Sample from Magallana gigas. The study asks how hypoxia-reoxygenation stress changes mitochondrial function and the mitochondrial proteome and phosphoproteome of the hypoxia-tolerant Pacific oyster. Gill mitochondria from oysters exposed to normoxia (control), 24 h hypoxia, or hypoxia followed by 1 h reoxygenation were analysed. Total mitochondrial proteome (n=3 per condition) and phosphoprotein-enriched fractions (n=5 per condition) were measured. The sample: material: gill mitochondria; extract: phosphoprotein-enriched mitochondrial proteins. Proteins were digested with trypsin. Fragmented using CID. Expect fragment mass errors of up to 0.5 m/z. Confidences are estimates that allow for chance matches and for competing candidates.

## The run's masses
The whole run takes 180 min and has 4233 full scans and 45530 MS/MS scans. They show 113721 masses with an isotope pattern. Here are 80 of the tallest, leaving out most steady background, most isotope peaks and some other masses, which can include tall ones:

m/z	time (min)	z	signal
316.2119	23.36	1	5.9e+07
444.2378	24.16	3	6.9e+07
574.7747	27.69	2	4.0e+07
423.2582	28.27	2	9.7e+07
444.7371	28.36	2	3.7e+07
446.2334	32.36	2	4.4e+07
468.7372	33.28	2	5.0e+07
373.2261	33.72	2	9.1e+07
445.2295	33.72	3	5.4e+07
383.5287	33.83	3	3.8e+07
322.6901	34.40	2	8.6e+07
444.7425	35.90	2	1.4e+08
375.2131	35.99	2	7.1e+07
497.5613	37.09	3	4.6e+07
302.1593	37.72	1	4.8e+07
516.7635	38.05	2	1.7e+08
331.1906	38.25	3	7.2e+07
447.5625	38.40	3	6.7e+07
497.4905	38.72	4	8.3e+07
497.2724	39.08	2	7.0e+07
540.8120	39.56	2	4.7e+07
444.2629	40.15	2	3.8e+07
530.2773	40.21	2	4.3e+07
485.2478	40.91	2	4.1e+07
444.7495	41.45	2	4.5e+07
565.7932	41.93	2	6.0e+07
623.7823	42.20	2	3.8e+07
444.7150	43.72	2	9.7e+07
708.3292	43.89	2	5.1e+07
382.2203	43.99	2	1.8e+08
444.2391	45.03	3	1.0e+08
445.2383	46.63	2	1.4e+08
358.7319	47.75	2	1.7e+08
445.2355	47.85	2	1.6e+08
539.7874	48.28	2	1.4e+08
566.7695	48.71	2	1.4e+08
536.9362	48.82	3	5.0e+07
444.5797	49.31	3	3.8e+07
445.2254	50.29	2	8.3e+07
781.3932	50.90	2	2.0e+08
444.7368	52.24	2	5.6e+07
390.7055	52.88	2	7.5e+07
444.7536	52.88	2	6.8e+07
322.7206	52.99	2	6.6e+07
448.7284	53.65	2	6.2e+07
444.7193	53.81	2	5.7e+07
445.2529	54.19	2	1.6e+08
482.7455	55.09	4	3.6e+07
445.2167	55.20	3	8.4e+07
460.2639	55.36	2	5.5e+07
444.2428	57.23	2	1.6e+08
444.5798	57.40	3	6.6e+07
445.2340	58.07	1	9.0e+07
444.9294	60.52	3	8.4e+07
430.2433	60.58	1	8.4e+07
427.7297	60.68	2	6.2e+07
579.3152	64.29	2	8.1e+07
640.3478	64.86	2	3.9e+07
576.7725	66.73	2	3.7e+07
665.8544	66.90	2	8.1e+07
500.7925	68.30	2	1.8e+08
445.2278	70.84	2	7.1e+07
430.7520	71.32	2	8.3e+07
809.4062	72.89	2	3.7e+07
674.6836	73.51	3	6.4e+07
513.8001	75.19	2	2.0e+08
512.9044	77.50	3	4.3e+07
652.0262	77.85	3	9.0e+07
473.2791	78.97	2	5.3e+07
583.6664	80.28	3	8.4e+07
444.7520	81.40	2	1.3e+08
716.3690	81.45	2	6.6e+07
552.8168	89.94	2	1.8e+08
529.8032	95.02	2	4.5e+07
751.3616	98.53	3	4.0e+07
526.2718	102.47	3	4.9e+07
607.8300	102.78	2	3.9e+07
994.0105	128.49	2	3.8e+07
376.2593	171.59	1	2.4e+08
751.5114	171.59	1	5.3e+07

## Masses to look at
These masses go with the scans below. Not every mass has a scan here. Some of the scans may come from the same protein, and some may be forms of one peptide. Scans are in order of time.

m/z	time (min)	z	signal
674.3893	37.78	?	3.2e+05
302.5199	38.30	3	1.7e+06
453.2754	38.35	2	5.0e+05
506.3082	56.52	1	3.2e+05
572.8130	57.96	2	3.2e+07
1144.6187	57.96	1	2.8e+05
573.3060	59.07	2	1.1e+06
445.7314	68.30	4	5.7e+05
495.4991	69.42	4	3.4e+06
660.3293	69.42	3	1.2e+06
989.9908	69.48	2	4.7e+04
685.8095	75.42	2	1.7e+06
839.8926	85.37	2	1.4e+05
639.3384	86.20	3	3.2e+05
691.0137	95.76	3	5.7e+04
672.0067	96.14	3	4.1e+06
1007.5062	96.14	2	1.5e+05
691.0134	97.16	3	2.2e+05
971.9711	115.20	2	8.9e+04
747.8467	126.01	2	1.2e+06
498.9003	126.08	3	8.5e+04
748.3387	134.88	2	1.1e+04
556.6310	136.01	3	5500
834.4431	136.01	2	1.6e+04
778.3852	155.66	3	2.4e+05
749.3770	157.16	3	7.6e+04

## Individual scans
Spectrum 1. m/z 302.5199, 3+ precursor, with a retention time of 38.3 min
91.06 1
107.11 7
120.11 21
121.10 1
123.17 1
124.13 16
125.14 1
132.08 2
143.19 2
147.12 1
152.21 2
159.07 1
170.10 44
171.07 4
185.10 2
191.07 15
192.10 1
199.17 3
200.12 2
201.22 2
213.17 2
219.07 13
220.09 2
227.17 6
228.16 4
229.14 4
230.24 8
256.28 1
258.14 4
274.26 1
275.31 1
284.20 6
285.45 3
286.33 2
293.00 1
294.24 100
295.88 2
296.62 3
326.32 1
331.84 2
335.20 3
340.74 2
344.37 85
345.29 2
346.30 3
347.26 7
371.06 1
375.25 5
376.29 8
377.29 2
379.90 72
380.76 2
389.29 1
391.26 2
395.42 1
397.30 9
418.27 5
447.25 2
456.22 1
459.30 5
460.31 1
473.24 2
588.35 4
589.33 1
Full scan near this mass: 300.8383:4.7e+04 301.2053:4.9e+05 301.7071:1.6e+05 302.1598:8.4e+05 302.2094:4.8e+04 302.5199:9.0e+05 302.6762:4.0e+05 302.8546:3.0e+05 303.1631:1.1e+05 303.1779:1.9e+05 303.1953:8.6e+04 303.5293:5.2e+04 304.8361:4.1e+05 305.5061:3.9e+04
Fragment matches:
| m/z | ion |
|---|---|
| 120.11 | immonium F |
| 191.07 | a2 |
| 219.07 | b2 |
| 258.14 | y2-NH3 |
| 344.37 | y6^2 |
| 346.30 | y3 |
| 379.90 | y7^2 |
| 459.30 | y4 |
| 460.31 | y4+i |
| 588.35 | y5 |
| 589.33 | y5+i |
Match: FAVELAKK
Conf.: 99%

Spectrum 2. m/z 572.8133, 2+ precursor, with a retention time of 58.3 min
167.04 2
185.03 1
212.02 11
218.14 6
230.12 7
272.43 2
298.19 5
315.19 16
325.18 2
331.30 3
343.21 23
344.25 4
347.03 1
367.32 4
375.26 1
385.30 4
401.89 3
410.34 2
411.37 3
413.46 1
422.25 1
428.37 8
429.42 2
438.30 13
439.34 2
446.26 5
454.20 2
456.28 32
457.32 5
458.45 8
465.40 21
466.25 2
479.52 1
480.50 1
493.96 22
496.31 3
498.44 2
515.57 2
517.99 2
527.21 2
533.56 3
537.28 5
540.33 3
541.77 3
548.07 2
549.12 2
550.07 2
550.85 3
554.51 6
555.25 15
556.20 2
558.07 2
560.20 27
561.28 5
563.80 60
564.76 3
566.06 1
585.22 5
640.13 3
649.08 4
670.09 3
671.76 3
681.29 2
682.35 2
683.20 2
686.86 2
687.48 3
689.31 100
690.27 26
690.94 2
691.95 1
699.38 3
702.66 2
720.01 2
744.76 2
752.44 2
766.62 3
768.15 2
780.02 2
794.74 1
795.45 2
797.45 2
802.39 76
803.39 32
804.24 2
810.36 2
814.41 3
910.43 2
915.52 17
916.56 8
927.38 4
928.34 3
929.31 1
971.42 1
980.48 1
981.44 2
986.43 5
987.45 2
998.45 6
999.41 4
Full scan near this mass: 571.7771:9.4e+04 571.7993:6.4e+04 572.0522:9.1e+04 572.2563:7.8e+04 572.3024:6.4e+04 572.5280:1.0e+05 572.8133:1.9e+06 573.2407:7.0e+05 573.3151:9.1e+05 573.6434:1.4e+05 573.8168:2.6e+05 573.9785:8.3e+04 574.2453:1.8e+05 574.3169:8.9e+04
Fragment matches:
| m/z | ion |
|---|---|
| 212.02 | b3-H2O |
| 218.14 | y2 |
| 230.12 | b3 |
| 315.19 | a4 |
| 325.18 | b4-H2O |
| 331.30 | y3 |
| 343.21 | b4 |
| 438.30 | b5-H2O |
| 439.34 | b5-H2O+i |
| 446.26 | y4 |
| 456.28 | b5 |
| 457.32 | b5+i |
| 493.96 | y9^2 |
| 537.28 | y10^2 |
| 560.20 | y5 |
| 561.28 | y5+i |
| 563.80 | prec-H2O^2 |
| 585.22 | b6 |
| 682.35 | b7-NH3 |
| 689.31 | y6 |
| 690.27 | y6+i |
| 699.38 | b7 |
| 802.39 | y7 |
| 803.39 | y7+i |
| 814.41 | b8 |
| 915.52 | y8 |
| 916.56 | y8+i |
| 927.38 | b9 |
| 928.34 | b9+i |
| 981.44 | b10-NH3 |
| 986.43 | y9 |
| 987.45 | y9+i |
| 998.45 | b10 |
| 999.41 | b10+i |
Match: ASALIENDLAK
Conf.: 99%

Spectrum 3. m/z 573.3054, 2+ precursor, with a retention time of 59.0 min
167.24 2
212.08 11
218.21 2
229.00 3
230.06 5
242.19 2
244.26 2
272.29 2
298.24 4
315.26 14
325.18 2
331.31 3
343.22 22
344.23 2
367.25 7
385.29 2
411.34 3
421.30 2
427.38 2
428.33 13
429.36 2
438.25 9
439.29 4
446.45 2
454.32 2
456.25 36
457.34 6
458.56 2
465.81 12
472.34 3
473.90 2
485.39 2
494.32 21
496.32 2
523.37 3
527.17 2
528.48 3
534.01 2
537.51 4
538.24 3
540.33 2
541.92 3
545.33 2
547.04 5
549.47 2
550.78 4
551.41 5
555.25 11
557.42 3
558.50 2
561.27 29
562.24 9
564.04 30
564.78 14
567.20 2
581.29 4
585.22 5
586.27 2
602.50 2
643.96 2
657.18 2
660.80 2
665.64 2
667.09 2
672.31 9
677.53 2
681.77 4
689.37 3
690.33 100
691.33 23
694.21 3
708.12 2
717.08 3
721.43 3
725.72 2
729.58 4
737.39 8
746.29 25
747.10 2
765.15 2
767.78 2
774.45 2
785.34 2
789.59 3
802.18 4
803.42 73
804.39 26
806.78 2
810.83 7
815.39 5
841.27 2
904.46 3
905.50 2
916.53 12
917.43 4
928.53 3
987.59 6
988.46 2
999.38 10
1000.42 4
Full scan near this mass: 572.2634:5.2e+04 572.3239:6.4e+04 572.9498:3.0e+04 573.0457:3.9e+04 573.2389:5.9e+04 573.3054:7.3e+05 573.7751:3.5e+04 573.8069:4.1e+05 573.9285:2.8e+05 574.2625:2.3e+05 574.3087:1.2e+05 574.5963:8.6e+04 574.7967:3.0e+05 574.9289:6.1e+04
Compared with scan 2, the neutral mass is about 0.98 Da heavier. Shared peaks include scan 2's b3, b4, b5, y3 and y9^2.
Fragment matches:
| m/z | ion |
|---|---|
| 212.08 | b3-H2O |
| 230.06 | b3 |
| 315.26 | a4 |
| 325.18 | b4-H2O |
| 331.31 | y3 |
| 343.22 | b4 |
| 428.33 | y4-H2O or a5 |
| 438.25 | b5-H2O |
| 456.25 | b5 |
| 457.34 | b5+i |
| 494.32 | y9^2 |
| 561.27 | y5 |
| 562.24 | y5+i |
| 564.04 | prec-H2O^2 |
| 672.31 | y6-H2O or a7 |
| 690.33 | y6 |
| 691.33 | y6+i |
| 803.42 | y7 |
| 804.39 | y7+i |
| 815.39 | b8 |
| 916.53 | y8 |
| 917.43 | y8+i |
| 928.53 | b9 |
| 987.59 | y9 |
| 988.46 | y9+i |
| 999.38 | b10 |
| 1000.42 | b10+i |
Match: ASALIEN[Deamidated]DLAK
Conf.: 99%

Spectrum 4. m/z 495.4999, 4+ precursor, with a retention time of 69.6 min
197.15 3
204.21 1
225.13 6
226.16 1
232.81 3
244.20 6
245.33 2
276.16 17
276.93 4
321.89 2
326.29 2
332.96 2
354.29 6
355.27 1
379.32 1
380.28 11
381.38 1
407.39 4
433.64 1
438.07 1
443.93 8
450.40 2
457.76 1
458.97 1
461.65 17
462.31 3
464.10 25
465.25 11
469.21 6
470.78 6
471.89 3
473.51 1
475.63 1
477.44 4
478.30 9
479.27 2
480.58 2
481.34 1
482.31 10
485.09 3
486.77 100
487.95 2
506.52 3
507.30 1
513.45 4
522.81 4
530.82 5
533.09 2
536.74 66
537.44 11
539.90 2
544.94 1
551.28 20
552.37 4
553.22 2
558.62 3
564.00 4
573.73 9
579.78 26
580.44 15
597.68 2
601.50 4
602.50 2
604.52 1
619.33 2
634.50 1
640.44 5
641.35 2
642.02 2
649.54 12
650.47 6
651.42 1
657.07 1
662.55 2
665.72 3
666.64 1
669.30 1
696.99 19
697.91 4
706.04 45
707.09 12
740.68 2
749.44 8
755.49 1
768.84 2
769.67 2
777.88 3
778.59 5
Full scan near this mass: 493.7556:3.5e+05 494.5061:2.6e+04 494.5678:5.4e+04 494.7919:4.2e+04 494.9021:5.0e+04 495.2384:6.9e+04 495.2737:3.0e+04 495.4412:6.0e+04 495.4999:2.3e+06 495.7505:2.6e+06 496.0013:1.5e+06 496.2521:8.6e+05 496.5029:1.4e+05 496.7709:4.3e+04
Fragment matches:
| m/z | ion |
|---|---|
| 225.13 | b2-H2O |
| 244.20 | y2 |
| 276.16 | y5^2 |
| 464.10 | y4 |
| 469.21 | b4-H2O |
| 536.74 | y14^3 |
| 551.28 | y5 |
| 552.37 | y5+i |
| 601.50 | y11^2 |
| 706.04 | b12-H2O^2 |
| 749.44 | b13-H2O^2 |
Match: ELEDYKLEHGTISGYPK
Conf.: 99%

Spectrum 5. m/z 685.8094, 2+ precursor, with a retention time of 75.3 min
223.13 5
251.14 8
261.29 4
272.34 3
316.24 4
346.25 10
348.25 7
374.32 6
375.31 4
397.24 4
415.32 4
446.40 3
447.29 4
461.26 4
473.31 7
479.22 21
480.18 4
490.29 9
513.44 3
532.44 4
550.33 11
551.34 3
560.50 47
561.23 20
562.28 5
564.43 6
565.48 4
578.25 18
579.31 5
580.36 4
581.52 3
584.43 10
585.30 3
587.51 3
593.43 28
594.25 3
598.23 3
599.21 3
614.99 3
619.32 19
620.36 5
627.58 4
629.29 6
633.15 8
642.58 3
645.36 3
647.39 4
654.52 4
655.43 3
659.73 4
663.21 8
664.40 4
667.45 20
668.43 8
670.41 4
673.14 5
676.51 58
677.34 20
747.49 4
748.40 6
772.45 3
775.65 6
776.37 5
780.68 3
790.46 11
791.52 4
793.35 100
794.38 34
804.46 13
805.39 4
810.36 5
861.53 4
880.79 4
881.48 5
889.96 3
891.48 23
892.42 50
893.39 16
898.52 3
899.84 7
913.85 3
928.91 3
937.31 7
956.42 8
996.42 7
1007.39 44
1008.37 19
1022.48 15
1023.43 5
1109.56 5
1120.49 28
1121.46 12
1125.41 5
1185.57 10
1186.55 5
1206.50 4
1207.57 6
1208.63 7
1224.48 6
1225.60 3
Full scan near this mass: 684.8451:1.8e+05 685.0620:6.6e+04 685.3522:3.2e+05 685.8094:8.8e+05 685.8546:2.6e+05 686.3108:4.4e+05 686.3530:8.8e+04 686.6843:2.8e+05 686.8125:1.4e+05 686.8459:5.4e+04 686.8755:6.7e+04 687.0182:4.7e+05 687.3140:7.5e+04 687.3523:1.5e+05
Fragment matches:
| m/z | ion |
|---|---|
| 223.13 | a2 |
| 251.14 | b2 |
| 346.25 | b3-H2O |
| 461.26 | b4-H2O |
| 473.31 | y4-NH3 |
| 479.22 | b4 |
| 480.18 | b4+i |
| 490.29 | y4 |
| 550.33 | a5 |
| 561.23 | y9^2 or b5-NH3 |
| 578.25 | b5 |
| 579.31 | b5+i |
| 619.32 | y5 |
| 620.36 | y5+i |
| 676.51 | prec-H2O^2 |
| 793.35 | y6 |
| 794.38 | y6+i |
| 881.48 | b7 |
| 892.42 | y7 |
| 893.39 | y7+i |
| 996.42 | b8 |
| 1007.39 | y8 |
| 1008.37 | y8+i |
| 1120.49 | y9 |
| 1121.46 | y9+i |
| 1125.41 | b9 |
| 1206.50 | b10-H2O |
| 1207.57 | y10 |
| 1224.48 | b10 |
| 1225.60 | b10+i |
Match: YSLDVC[Propionamide]EDEVK
Conf.: 90%

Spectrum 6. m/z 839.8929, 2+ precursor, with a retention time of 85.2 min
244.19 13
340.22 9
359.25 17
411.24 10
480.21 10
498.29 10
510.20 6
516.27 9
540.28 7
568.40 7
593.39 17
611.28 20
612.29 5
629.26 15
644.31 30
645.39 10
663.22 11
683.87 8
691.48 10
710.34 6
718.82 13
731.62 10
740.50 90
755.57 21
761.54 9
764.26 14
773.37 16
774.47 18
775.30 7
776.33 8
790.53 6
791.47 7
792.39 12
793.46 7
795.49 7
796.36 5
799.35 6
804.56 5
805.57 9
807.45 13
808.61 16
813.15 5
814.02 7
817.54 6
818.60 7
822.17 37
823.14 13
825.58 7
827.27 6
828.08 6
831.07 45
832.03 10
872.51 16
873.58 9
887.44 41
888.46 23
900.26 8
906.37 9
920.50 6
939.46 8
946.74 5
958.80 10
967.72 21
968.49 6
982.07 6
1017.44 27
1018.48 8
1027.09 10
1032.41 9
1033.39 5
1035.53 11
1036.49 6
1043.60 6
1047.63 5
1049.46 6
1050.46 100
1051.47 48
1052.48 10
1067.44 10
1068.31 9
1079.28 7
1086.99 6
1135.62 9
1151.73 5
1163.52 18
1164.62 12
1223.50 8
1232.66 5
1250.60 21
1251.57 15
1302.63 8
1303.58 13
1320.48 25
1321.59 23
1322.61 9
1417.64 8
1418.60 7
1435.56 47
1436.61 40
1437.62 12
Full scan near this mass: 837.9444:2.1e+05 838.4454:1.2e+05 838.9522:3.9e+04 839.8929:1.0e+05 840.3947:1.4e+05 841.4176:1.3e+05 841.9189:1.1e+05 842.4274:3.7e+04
Fragment matches:
| m/z | ion |
|---|---|
| 244.19 | y2 |
| 340.22 | b3-H2O |
| 359.25 | y3 |
| 411.24 | b4-H2O |
| 498.29 | b5-H2O |
| 516.27 | b5 |
| 611.28 | b6-H2O |
| 629.26 | b6 |
| 644.31 | y6 |
| 645.39 | y6+i |
| 718.82 | y13^2 |
| 773.37 | y7 |
| 792.39 | b7 |
| 793.46 | b7+i |
| 831.07 | prec-H2O^2 |
| 887.44 | y8 |
| 888.46 | y8+i |
| 906.37 | b8 |
| 1017.44 | b9-H2O |
| 1032.41 | y9-H2O |
| 1035.53 | b9 |
| 1036.49 | b9+i |
| 1050.46 | y9 |
| 1051.47 | y9+i |
| 1163.52 | y10 |
| 1164.62 | y10+i |
| 1232.66 | y11-H2O |
| 1250.60 | y11 |
| 1251.57 | y11+i |
| 1302.63 | b12-H2O |
| 1303.58 | b12-NH3 or y12-H2O |
| 1320.48 | b12 |
| 1321.59 | y12 |
| 1322.61 | y12+i |
| 1417.64 | b13-H2O |
| 1435.56 | b13 |
| 1436.61 | y13 |
| 1437.62 | y13+i |
Match: EIDASIYNEN[Deamidated]GIDPK
Conf.: 95%

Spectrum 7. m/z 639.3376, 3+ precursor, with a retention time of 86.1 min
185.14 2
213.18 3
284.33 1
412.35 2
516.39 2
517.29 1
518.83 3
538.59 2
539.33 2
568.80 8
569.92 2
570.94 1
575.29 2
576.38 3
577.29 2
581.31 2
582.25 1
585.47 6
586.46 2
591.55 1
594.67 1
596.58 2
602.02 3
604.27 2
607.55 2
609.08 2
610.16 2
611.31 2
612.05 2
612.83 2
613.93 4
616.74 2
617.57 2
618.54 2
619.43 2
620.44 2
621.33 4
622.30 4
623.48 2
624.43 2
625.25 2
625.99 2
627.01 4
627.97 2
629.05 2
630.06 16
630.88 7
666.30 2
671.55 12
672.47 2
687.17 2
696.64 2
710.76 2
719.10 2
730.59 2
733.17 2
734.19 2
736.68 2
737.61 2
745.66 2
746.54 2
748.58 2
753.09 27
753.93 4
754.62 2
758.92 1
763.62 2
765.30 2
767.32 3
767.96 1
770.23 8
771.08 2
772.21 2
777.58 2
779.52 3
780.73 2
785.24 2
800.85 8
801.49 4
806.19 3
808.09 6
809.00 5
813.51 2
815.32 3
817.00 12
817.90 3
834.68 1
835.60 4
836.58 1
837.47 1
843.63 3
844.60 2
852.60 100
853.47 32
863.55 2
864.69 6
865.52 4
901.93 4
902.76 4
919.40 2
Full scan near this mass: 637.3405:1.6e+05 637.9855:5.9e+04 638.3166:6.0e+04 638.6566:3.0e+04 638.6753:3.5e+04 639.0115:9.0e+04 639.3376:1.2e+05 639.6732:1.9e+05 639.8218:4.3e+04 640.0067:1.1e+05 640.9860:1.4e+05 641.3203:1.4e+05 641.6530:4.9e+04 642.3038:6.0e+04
Fragment matches:
| m/z | ion |
|---|---|
| 213.18 | b2 |
| 568.80 | y15^3 |
| 575.29 | b5 |
| 585.47 | y10^2 |
| 613.93 | y11^2 |
| 671.55 | y12^2 |
| 753.09 | y13^2 |
| 817.00 | y14^2 |
| 852.60 | y15^2 |
| 901.93 | y16^2 |
| 919.40 | y8 |
Match: IVAQYN[Deamidated]GHLGPVYSLQR
Conf.: 90%

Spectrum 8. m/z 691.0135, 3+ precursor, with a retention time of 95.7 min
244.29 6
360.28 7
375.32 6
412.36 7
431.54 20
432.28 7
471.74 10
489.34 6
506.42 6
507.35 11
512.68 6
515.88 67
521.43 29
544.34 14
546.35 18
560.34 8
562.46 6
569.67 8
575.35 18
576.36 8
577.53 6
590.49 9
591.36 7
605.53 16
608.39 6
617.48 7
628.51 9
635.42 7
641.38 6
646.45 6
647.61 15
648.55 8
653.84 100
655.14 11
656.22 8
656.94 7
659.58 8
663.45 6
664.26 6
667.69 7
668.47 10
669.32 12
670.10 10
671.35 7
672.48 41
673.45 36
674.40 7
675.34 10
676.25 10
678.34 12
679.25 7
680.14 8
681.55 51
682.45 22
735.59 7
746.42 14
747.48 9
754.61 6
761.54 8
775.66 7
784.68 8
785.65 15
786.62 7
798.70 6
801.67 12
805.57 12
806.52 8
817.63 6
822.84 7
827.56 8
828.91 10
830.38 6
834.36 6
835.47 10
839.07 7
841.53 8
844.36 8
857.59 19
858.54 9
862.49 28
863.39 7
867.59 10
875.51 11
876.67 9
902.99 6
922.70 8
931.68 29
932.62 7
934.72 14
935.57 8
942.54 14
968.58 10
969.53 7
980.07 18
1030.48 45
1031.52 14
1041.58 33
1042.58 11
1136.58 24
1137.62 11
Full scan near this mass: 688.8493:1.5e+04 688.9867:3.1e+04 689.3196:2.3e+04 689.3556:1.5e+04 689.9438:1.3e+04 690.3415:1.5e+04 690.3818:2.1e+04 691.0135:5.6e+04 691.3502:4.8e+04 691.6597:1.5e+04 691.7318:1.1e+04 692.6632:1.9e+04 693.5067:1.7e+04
Fragment matches:
| m/z | ion |
|---|---|
| 471.74 | b9^2 |
| 515.88 | y10^2 |
| 521.43 | b10^2 |
| 560.34 | b5 |
| 605.53 | b12^2 |
| 653.84 | b13^2 |
| 805.57 | b16^2 |
| 827.56 | b8 |
| 841.53 | y17^2 |
| 844.36 | y8-H2O |
| 862.49 | y8 |
| 863.39 | y8+i |
| 942.54 | b9 |
| 1030.48 | y10 |
| 1031.52 | y10+i |
| 1041.58 | b10 |
| 1042.58 | b10+i |
Match: [Carbamidomethyl]-KGFIGPGIDVPAPDMGTGER
Conf.: 35%

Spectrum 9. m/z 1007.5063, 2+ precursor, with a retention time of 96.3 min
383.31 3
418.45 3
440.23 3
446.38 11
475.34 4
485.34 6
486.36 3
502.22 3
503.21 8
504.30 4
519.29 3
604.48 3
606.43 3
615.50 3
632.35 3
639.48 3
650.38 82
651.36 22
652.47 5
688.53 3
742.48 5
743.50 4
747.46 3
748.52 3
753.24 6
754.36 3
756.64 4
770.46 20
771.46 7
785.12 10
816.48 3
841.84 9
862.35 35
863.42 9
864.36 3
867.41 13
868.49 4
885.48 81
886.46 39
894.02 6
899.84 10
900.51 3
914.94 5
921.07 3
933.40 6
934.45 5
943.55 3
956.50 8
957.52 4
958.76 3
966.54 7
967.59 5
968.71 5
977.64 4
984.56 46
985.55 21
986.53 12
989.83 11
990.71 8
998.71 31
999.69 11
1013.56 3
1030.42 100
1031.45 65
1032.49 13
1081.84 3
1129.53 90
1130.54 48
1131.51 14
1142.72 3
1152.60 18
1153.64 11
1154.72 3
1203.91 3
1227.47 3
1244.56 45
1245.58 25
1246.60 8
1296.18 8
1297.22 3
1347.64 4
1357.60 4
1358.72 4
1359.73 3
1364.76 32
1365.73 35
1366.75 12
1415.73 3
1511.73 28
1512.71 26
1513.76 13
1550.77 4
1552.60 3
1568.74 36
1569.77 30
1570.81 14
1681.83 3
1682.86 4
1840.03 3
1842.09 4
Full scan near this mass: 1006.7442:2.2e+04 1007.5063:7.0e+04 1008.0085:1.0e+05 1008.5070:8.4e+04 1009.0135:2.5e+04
Fragment matches:
| m/z | ion |
|---|---|
| 446.38 | b4 |
| 475.34 | a5 |
| 485.34 | b5-H2O |
| 502.22 | y5-NH3 |
| 503.21 | b5 |
| 519.29 | y5 |
| 632.35 | y6-H2O |
| 639.48 | b7-H2O |
| 650.38 | y6 |
| 651.36 | y6+i |
| 742.48 | a8 |
| 770.46 | b8 |
| 771.46 | b8+i |
| 785.12 | y16^2 |
| 841.84 | y17^2 |
| 862.35 | y8 |
| 863.42 | y8+i |
| 867.41 | b9-H2O |
| 885.48 | b9 |
| 886.46 | b9+i |
| 914.94 | y18^2 |
| 933.40 | y9 |
| 943.55 | y19^2 |
| 956.50 | a10 |
| 966.54 | b10-H2O |
| 984.56 | b10 |
| 985.55 | b10+i |
| 998.71 | prec-H2O^2 |
| 1030.42 | y10 |
| 1031.45 | y10+i |
| 1129.53 | y11 |
| 1130.54 | y11+i |
| 1152.60 | b12 |
| 1153.64 | b12+i |
| 1227.47 | y12-NH3 |
| 1244.56 | y12 |
| 1245.58 | y12+i |
| 1347.64 | b14-NH3 |
| 1357.60 | y13 |
| 1358.72 | y13+i |
| 1364.76 | b14 |
| 1511.73 | y15 |
| 1512.71 | y15+i |
| 1550.77 | y16-H2O |
| 1568.74 | y16 |
| 1569.77 | y16+i |
| 1681.83 | y17 |
| 1682.86 | a18 |
| 1840.03 | b19 |
Match: KGFIGPGIDVPAPDMGTGER
Conf.: 99%

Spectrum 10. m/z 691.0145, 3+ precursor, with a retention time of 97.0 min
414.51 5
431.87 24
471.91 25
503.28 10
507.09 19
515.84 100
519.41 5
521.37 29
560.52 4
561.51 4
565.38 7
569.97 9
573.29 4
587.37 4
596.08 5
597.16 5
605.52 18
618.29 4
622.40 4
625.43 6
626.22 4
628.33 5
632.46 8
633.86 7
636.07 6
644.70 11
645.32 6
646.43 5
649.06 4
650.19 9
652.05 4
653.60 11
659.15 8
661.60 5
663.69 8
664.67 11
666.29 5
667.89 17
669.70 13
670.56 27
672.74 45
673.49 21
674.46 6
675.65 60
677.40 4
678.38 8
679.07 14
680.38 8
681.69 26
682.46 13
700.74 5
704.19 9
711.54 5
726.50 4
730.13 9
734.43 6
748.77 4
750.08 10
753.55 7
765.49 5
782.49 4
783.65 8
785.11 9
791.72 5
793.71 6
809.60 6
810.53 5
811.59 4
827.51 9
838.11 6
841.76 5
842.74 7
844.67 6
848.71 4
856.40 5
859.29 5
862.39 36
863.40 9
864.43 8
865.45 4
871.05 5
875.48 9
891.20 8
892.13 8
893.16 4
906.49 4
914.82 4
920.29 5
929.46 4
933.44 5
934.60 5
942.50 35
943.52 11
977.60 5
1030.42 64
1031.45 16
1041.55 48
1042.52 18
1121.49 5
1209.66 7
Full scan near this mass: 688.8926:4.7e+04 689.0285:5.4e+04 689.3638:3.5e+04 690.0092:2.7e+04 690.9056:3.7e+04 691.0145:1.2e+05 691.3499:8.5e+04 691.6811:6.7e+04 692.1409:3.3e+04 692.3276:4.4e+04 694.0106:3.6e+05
Fragment matches:
| m/z | ion |
|---|---|
| 431.87 | y8^2 |
| 471.91 | b9^2 |
| 503.28 | b4 |
| 515.84 | y10^2 |
| 521.37 | b10^2 |
| 569.97 | b11^2 |
| 605.52 | b12^2 |
| 650.19 | y6 |
| 785.11 | y16^2 |
| 827.51 | b8 |
| 862.39 | y8 |
| 863.40 | y8+i |
| 875.48 | b18-H2O^2 |
| 933.44 | y9 |
| 942.50 | b9 |
| 1030.42 | y10 |
| 1031.45 | y10+i |
| 1041.55 | b10 |
| 1042.52 | b10+i |
| 1209.66 | b12 |
Match: [Carbamidomethyl]-KGFIGPGIDVPAPDMGTGER
Conf.: 40%

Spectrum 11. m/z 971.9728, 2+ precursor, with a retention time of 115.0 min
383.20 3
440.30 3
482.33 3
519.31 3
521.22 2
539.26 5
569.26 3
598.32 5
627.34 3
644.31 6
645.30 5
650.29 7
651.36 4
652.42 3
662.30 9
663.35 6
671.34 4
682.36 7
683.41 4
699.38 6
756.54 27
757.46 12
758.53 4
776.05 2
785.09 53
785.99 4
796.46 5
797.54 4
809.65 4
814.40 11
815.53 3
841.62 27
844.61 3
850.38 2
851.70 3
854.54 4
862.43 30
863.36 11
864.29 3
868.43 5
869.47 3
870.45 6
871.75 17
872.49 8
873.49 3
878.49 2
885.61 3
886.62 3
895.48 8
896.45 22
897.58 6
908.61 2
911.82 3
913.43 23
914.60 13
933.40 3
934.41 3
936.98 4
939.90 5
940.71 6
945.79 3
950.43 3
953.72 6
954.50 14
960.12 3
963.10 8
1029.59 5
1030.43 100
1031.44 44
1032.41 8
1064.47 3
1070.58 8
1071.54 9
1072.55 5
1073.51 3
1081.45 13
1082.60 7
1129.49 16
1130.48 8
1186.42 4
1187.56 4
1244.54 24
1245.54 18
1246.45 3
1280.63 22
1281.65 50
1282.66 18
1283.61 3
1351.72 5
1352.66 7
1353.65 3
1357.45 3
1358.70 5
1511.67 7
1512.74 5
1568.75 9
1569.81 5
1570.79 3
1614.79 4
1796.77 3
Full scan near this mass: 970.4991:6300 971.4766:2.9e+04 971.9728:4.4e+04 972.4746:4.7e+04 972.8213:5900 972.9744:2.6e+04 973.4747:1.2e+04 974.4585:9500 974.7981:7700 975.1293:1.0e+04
Relative to scan 9, the neutral mass is about 71.07 Da lighter. The peaks in common include that scan's y9, y10, y11, y12, y15, y16, y16^2 and y17^2. Moved by the same mass: that scan's b8 to 699.38 (b7 here), b9 to 814.40 (b8 here), b10 to 913.43 (b9 here), b12 to 1081.45 (b11 here).
Fragment matches:
| m/z | ion |
|---|---|
| 519.31 | y5 |
| 650.29 | y6 |
| 651.36 | y6+i |
| 671.34 | a7 |
| 699.38 | b7 |
| 756.54 | y15^2 |
| 785.09 | y16^2 |
| 796.46 | b8-H2O |
| 814.40 | b8 |
| 815.53 | b8+i |
| 841.62 | y17^2 |
| 862.43 | y8 |
| 863.36 | y8+i |
| 895.48 | b9-H2O |
| 896.45 | b9-NH3 |
| 897.58 | b9-NH3+i |
| 913.43 | b9 |
| 914.60 | b9+i |
| 933.40 | y9 |
| 963.10 | prec-H2O^2 |
| 1030.43 | y10 |
| 1031.44 | y10+i |
| 1081.45 | b11 |
| 1082.60 | b11+i |
| 1129.49 | y11 |
| 1130.48 | y11+i |
| 1244.54 | y12 |
| 1245.54 | y12+i |
| 1511.67 | y15 |
| 1512.74 | y15+i |
| 1568.75 | y16 |
| 1569.81 | y16+i |
Match: [Carbamidomethyl]-GFIGPGIDVPAPDMGTGER
Conf.: 60%

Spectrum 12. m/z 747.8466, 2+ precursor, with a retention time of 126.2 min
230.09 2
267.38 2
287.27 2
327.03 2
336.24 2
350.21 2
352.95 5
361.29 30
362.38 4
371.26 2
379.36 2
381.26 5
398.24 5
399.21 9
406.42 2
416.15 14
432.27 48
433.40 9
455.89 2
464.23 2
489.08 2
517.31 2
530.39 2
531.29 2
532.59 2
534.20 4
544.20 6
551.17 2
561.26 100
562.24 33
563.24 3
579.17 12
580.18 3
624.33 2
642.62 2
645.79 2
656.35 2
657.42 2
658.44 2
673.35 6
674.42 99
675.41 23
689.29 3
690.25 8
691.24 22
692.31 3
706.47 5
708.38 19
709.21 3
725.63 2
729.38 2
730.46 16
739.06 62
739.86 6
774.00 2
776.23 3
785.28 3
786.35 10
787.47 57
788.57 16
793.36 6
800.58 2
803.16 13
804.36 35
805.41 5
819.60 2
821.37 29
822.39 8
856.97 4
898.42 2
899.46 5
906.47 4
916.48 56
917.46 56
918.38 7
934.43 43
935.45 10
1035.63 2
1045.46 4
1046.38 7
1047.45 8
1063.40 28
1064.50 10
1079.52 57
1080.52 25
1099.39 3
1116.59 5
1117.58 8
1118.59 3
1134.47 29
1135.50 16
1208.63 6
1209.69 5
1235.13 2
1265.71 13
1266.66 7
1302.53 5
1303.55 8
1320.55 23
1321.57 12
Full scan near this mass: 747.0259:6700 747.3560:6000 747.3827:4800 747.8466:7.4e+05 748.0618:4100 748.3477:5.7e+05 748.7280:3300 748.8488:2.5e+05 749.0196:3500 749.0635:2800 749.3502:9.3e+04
Fragment matches:
| m/z | ion |
|---|---|
| 230.09 | b2 |
| 361.29 | y2 |
| 362.38 | y2+i |
| 398.24 | b4-H2O |
| 399.21 | b4-NH3 |
| 416.15 | b4 |
| 432.27 | y3 |
| 433.40 | y3+i |
| 544.20 | y4-NH3 |
| 551.17 | a5 |
| 561.26 | y4 |
| 562.24 | y4+i |
| 579.17 | b5 |
| 580.18 | b5+i |
| 656.35 | y5-H2O |
| 674.42 | y5 |
| 675.41 | y5+i |
| 690.25 | b6-H2O |
| 691.24 | b6-NH3 |
| 692.31 | b6-NH3+i |
| 708.38 | b6 |
| 709.21 | b6+i |
| 739.06 | prec-H2O^2 |
| 787.47 | y6 |
| 788.57 | y6+i |
| 793.36 | a7 |
| 804.36 | b7-NH3 |
| 805.41 | b7-NH3+i |
| 821.37 | b7 |
| 822.39 | b7+i |
| 899.46 | y7-NH3 |
| 906.47 | a8 |
| 916.48 | y7 |
| 934.43 | b8 |
| 935.45 | b8+i |
| 1045.46 | b9-H2O |
| 1046.38 | b9-NH3 |
| 1063.40 | b9 |
| 1064.50 | b9+i |
| 1079.52 | y8 |
| 1080.52 | y8+i |
| 1116.59 | b10-H2O |
| 1117.58 | b10-NH3 |
| 1118.59 | b10-NH3+i |
| 1134.47 | b10 |
| 1135.50 | b10+i |
| 1208.63 | y9 |
| 1209.69 | y9+i |
| 1265.71 | y10 |
| 1266.66 | y10+i |
| 1302.53 | b11-H2O |
| 1303.55 | b11-NH3 |
| 1320.55 | b11 |
| 1321.57 | b11+i |
Match: DNGEYEIIEAWR
Conf.: 99%

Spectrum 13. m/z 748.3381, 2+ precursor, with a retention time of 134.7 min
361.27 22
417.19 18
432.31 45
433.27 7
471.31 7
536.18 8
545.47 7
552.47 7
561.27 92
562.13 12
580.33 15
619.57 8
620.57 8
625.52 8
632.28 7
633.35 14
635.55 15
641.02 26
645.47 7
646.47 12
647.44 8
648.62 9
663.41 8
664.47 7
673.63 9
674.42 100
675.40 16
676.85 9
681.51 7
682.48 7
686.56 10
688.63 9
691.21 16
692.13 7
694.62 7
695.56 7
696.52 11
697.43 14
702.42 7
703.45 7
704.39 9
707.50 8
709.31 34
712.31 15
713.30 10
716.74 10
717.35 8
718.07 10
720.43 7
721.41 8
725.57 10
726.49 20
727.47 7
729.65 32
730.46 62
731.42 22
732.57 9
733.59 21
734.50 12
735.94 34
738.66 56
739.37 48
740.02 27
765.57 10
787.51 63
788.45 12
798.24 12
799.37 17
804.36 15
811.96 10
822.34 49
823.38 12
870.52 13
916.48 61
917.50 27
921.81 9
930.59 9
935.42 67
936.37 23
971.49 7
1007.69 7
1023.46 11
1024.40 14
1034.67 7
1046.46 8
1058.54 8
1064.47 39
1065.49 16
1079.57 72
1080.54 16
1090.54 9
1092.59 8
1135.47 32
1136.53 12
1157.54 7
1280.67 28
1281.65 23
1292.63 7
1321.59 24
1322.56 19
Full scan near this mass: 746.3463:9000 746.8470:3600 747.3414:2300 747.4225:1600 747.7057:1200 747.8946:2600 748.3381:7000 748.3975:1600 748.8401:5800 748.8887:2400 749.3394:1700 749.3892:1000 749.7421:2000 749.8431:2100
Compared with scan 12, this peptide measures about 0.98 Da heavier. Recurring here: that scan's y2, y3, y4, y5, y6, y7 and y8.
Fragment matches:
| m/z | ion |
|---|---|
| 361.27 | y2 |
| 417.19 | b4 |
| 432.31 | y3 |
| 433.27 | y3+i |
| 561.27 | y4 |
| 580.33 | b5 |
| 633.35 | y10^2 |
| 674.42 | y5 |
| 675.40 | y5+i |
| 691.21 | b6-H2O |
| 709.31 | b6 |
| 739.37 | prec-H2O^2 |
| 787.51 | y6 |
| 788.45 | y6+i |
| 804.36 | b7-H2O |
| 822.34 | b7 |
| 823.38 | b7+i |
| 916.48 | y7 |
| 917.50 | y7+i |
| 935.42 | b8 |
| 936.37 | b8+i |
| 1046.46 | b9-H2O |
| 1064.47 | b9 |
| 1065.49 | b9+i |
| 1079.57 | y8 |
| 1080.54 | y8+i |
| 1135.47 | b10 |
| 1136.53 | b10+i |
| 1321.59 | b11 |
| 1322.56 | b11+i |
Match: DN[Deamidated]GEYEIIEAWR
Conf.: 90%

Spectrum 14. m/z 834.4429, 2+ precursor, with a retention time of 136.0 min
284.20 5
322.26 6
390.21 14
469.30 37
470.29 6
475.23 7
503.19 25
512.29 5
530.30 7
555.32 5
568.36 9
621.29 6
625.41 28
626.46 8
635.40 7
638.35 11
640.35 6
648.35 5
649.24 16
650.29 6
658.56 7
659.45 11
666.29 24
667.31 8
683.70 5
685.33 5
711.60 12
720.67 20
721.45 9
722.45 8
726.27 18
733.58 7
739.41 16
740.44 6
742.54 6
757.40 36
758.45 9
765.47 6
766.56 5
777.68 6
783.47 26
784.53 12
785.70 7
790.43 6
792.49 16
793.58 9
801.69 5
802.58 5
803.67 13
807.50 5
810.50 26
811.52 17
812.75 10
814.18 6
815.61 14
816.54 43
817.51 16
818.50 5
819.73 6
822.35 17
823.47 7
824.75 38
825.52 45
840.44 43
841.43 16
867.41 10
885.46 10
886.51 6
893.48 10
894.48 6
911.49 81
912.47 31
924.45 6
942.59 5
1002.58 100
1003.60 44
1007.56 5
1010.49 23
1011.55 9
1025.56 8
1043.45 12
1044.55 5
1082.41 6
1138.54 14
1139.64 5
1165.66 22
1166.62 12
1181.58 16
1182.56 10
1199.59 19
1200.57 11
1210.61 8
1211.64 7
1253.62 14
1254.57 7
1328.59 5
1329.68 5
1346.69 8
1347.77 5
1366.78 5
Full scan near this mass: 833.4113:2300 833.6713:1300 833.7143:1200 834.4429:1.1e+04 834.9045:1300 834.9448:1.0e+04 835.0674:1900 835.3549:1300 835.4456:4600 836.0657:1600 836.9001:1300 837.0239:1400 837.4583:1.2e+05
Fragment matches:
| m/z | ion |
|---|---|
| 284.20 | b3-H2O |
| 322.26 | y2 |
| 469.30 | y3 |
| 470.29 | y3+i |
| 512.29 | b5-H2O |
| 530.30 | b5 |
| 568.36 | y4 |
| 625.41 | y5 |
| 626.46 | y5+i |
| 640.35 | b6-H2O |
| 726.27 | y6 |
| 733.58 | y14^2 |
| 739.41 | b7-H2O |
| 757.40 | b7 |
| 758.45 | b7+i |
| 765.47 | y7-H2O |
| 783.47 | y7 |
| 784.53 | y7+i |
| 810.50 | b8-H2O |
| 811.52 | b8-H2O+i |
| 825.52 | prec-H2O^2 |
| 840.44 | y8 |
| 841.43 | y8+i |
| 867.41 | b9-H2O |
| 885.46 | b9 |
| 886.51 | b9+i |
| 893.48 | y9-H2O |
| 911.49 | y9 |
| 912.47 | y9+i |
| 924.45 | b10-H2O |
| 942.59 | b10 |
| 1010.49 | y10 |
| 1011.55 | y10+i |
| 1025.56 | b11-H2O |
| 1043.45 | b11 |
| 1044.55 | b11+i |
| 1138.54 | y11 |
| 1139.64 | y11+i |
| 1181.58 | b13-H2O |
| 1199.59 | b13 |
| 1200.57 | b13+i |
| 1253.62 | y12 |
| 1254.57 | y12+i |
| 1328.59 | b14-H2O |
| 1346.69 | b14 |
| 1347.77 | b14+i |
| 1366.78 | y13 |
Match: TTVLDQVAGGTGVFFR
Conf.: 99%

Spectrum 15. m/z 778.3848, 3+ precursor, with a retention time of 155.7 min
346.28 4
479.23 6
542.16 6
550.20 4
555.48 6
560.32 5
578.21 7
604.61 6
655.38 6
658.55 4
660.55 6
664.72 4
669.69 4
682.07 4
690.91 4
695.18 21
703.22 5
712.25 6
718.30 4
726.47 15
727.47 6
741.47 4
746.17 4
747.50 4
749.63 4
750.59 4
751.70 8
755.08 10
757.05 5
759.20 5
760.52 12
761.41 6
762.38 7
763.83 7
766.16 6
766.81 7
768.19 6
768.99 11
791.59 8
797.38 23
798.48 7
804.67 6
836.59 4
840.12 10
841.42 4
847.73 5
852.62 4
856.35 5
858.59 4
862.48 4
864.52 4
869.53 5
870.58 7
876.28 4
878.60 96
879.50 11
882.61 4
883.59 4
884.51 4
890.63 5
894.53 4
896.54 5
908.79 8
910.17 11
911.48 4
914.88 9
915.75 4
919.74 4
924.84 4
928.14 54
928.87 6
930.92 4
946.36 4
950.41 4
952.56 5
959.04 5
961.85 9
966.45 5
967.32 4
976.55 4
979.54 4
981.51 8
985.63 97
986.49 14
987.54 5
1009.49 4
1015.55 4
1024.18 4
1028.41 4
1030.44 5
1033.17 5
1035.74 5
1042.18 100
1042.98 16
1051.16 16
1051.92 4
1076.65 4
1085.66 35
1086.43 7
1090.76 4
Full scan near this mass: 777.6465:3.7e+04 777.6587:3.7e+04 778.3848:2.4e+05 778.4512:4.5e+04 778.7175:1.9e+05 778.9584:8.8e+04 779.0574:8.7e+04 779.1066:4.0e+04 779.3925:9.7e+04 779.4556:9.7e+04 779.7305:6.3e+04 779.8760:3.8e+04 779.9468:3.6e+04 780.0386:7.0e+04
Fragment matches:
| m/z | ion |
|---|---|
| 479.23 | b4 |
| 542.16 | y4 |
| 578.21 | b5 |
| 655.38 | y5 |
| 695.18 | y18^3 |
| 726.47 | y6 |
| 727.47 | y6+i |
| 768.99 | b13^2 |
| 791.59 | y14^2 |
| 797.38 | y7 |
| 798.48 | y7+i |
| 840.12 | b15^2 |
| 878.60 | y15^2 |
| 928.14 | y16^2 |
| 961.85 | b17^2 |
| 981.51 | y9 |
| 985.63 | y17^2 |
| 1042.18 | y18^2 |
| 1085.66 | y19^2 |
Match: YSLDVC[Propionamide]EDEVKALAALMTYK
Conf.: 70%

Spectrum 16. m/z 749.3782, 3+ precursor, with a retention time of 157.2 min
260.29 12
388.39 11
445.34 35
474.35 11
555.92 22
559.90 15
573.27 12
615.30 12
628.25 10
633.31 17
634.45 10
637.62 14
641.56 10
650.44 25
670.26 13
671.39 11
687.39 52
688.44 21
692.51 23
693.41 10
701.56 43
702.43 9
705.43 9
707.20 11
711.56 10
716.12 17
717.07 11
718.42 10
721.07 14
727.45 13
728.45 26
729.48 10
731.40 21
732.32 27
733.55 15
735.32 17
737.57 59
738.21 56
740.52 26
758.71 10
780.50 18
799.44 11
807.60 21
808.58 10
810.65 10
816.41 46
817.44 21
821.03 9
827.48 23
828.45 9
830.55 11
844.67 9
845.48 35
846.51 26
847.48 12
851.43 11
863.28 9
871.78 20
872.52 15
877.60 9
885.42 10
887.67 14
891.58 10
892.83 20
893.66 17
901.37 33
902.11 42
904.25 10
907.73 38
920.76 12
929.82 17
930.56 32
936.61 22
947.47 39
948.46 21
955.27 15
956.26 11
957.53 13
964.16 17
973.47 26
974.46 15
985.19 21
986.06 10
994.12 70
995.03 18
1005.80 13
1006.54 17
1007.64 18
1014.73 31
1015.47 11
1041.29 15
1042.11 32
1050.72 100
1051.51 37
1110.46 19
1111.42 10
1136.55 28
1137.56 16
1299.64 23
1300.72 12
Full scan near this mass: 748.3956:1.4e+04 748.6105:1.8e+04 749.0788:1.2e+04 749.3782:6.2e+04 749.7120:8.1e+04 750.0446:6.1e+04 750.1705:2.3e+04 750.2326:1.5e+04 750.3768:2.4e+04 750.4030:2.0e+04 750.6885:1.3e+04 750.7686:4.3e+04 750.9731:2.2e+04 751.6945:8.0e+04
Fragment matches:
| m/z | ion |
|---|---|
| 260.29 | y2 |
| 388.39 | y3 |
| 445.34 | y4 |
| 474.35 | y8^2 |
| 555.92 | y9^2 |
| 573.27 | y5 |
| 615.30 | b6-H2O |
| 633.31 | b6 |
| 650.44 | b11^2 |
| 687.39 | y6 |
| 688.44 | y6+i |
| 701.56 | y11^2 |
| 716.12 | b12^2 |
| 718.42 | a7 |
| 780.50 | b13^2 |
| 799.44 | y7-NH3 |
| 807.60 | y13^2 |
| 816.41 | y7 |
| 817.44 | y7+i |
| 827.48 | b8-H2O |
| 828.45 | b8-H2O+i |
| 845.48 | b8 |
| 901.37 | b15^2 |
| 907.73 | y15^2 |
| 947.47 | y8 |
| 948.46 | y8+i |
| 964.16 | y16^2 |
| 973.47 | b9 |
| 974.46 | b9+i |
| 994.12 | b17^2 |
| 1014.73 | y17^2 |
| 1050.72 | b18^2 |
| 1110.46 | y9 |
| 1111.42 | y9+i |
| 1136.55 | b10 |
| 1137.56 | b10+i |
| 1299.64 | b11 |
| 1300.72 | b11+i |
Match: FATLAELVQYYMENQGQLK
Conf.: 99%

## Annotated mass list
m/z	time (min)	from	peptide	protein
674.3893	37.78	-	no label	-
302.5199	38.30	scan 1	FAVELAKK	glutamate dehydrogenase [NAD(P)(+)] (K1QRQ2)
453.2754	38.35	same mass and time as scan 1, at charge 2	FAVELAKK	glutamate dehydrogenase [NAD(P)(+)] (K1QRQ2)
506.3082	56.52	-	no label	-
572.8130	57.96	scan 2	ASALIENDLAK	glutamate dehydrogenase [NAD(P)(+)] (K1QRQ2)
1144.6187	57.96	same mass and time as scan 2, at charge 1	ASALIENDLAK	glutamate dehydrogenase [NAD(P)(+)] (K1QRQ2)
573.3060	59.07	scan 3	ASALIEN[Deamidated]DLAK	glutamate dehydrogenase [NAD(P)(+)] (K1QRQ2)
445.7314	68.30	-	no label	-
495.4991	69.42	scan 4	ELEDYKLEHGTISGYPK	glutamate dehydrogenase [NAD(P)(+)] (K1QRQ2)
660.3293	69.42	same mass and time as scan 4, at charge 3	ELEDYKLEHGTISGYPK	glutamate dehydrogenase [NAD(P)(+)] (K1QRQ2)
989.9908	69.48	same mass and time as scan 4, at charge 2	ELEDYKLEHGTISGYPK	glutamate dehydrogenase [NAD(P)(+)] (K1QRQ2)
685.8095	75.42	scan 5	YSLDVC[Propionamide]EDEVK	glutamate dehydrogenase [NAD(P)(+)] (K1QRQ2)
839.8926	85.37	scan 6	EIDASIYNEN[Deamidated]GIDPK	glutamate dehydrogenase [NAD(P)(+)] (K1QRQ2)
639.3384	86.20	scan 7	IVAQYN[Deamidated]GHLGPVYSLQR	Dynein intermediate chain 3, ciliary (A0A8W8KHQ8)
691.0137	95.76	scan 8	[Carbamidomethyl]-KGFIGPGIDVPAPDMGTGER (only a guess)	glutamate dehydrogenase [NAD(P)(+)] (K1QRQ2), if the peptide is right
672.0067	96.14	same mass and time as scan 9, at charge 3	KGFIGPGIDVPAPDMGTGER	glutamate dehydrogenase [NAD(P)(+)] (K1QRQ2)
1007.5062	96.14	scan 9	KGFIGPGIDVPAPDMGTGER	glutamate dehydrogenase [NAD(P)(+)] (K1QRQ2)
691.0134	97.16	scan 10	[Carbamidomethyl]-KGFIGPGIDVPAPDMGTGER (only a guess)	glutamate dehydrogenase [NAD(P)(+)] (K1QRQ2), if the peptide is right
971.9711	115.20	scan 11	[Carbamidomethyl]-GFIGPGIDVPAPDMGTGER (uncertain)	glutamate dehydrogenase [NAD(P)(+)] (K1QRQ2), if the peptide is right
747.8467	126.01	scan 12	DNGEYEIIEAWR	glutamate dehydrogenase [NAD(P)(+)] (K1QRQ2)
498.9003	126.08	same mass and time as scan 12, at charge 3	DNGEYEIIEAWR	glutamate dehydrogenase [NAD(P)(+)] (K1QRQ2)
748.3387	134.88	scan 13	DN[Deamidated]GEYEIIEAWR	glutamate dehydrogenase [NAD(P)(+)] (K1QRQ2)
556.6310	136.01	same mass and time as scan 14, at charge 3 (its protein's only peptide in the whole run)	TTVLDQVAGGTGVFFR	Severin (K1Q2J7) (rests on one peptide)
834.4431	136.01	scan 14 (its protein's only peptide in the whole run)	TTVLDQVAGGTGVFFR	Severin (K1Q2J7) (rests on one peptide)
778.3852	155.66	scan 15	YSLDVC[Propionamide]EDEVKALAALMTYK (uncertain)	glutamate dehydrogenase [NAD(P)(+)] (K1QRQ2), if the peptide is right
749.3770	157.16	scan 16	FATLAELVQYYMENQGQLK	protein-tyrosine-phosphatase (K1RKL1)

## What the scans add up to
- Scans 1, 2, 3, 4, 5, 6, 9, 12 and 13: 7 peptides of glutamate dehydrogenase [NAD(P)(+)] (CGI_10017227, K1QRQ2, Magallana gigas). These scans cover residues 60-70, 108-119, 135-145, 188-214 and 315-346 of its 542 residues. Scans 8, 10, 11 and 15 may belong here too.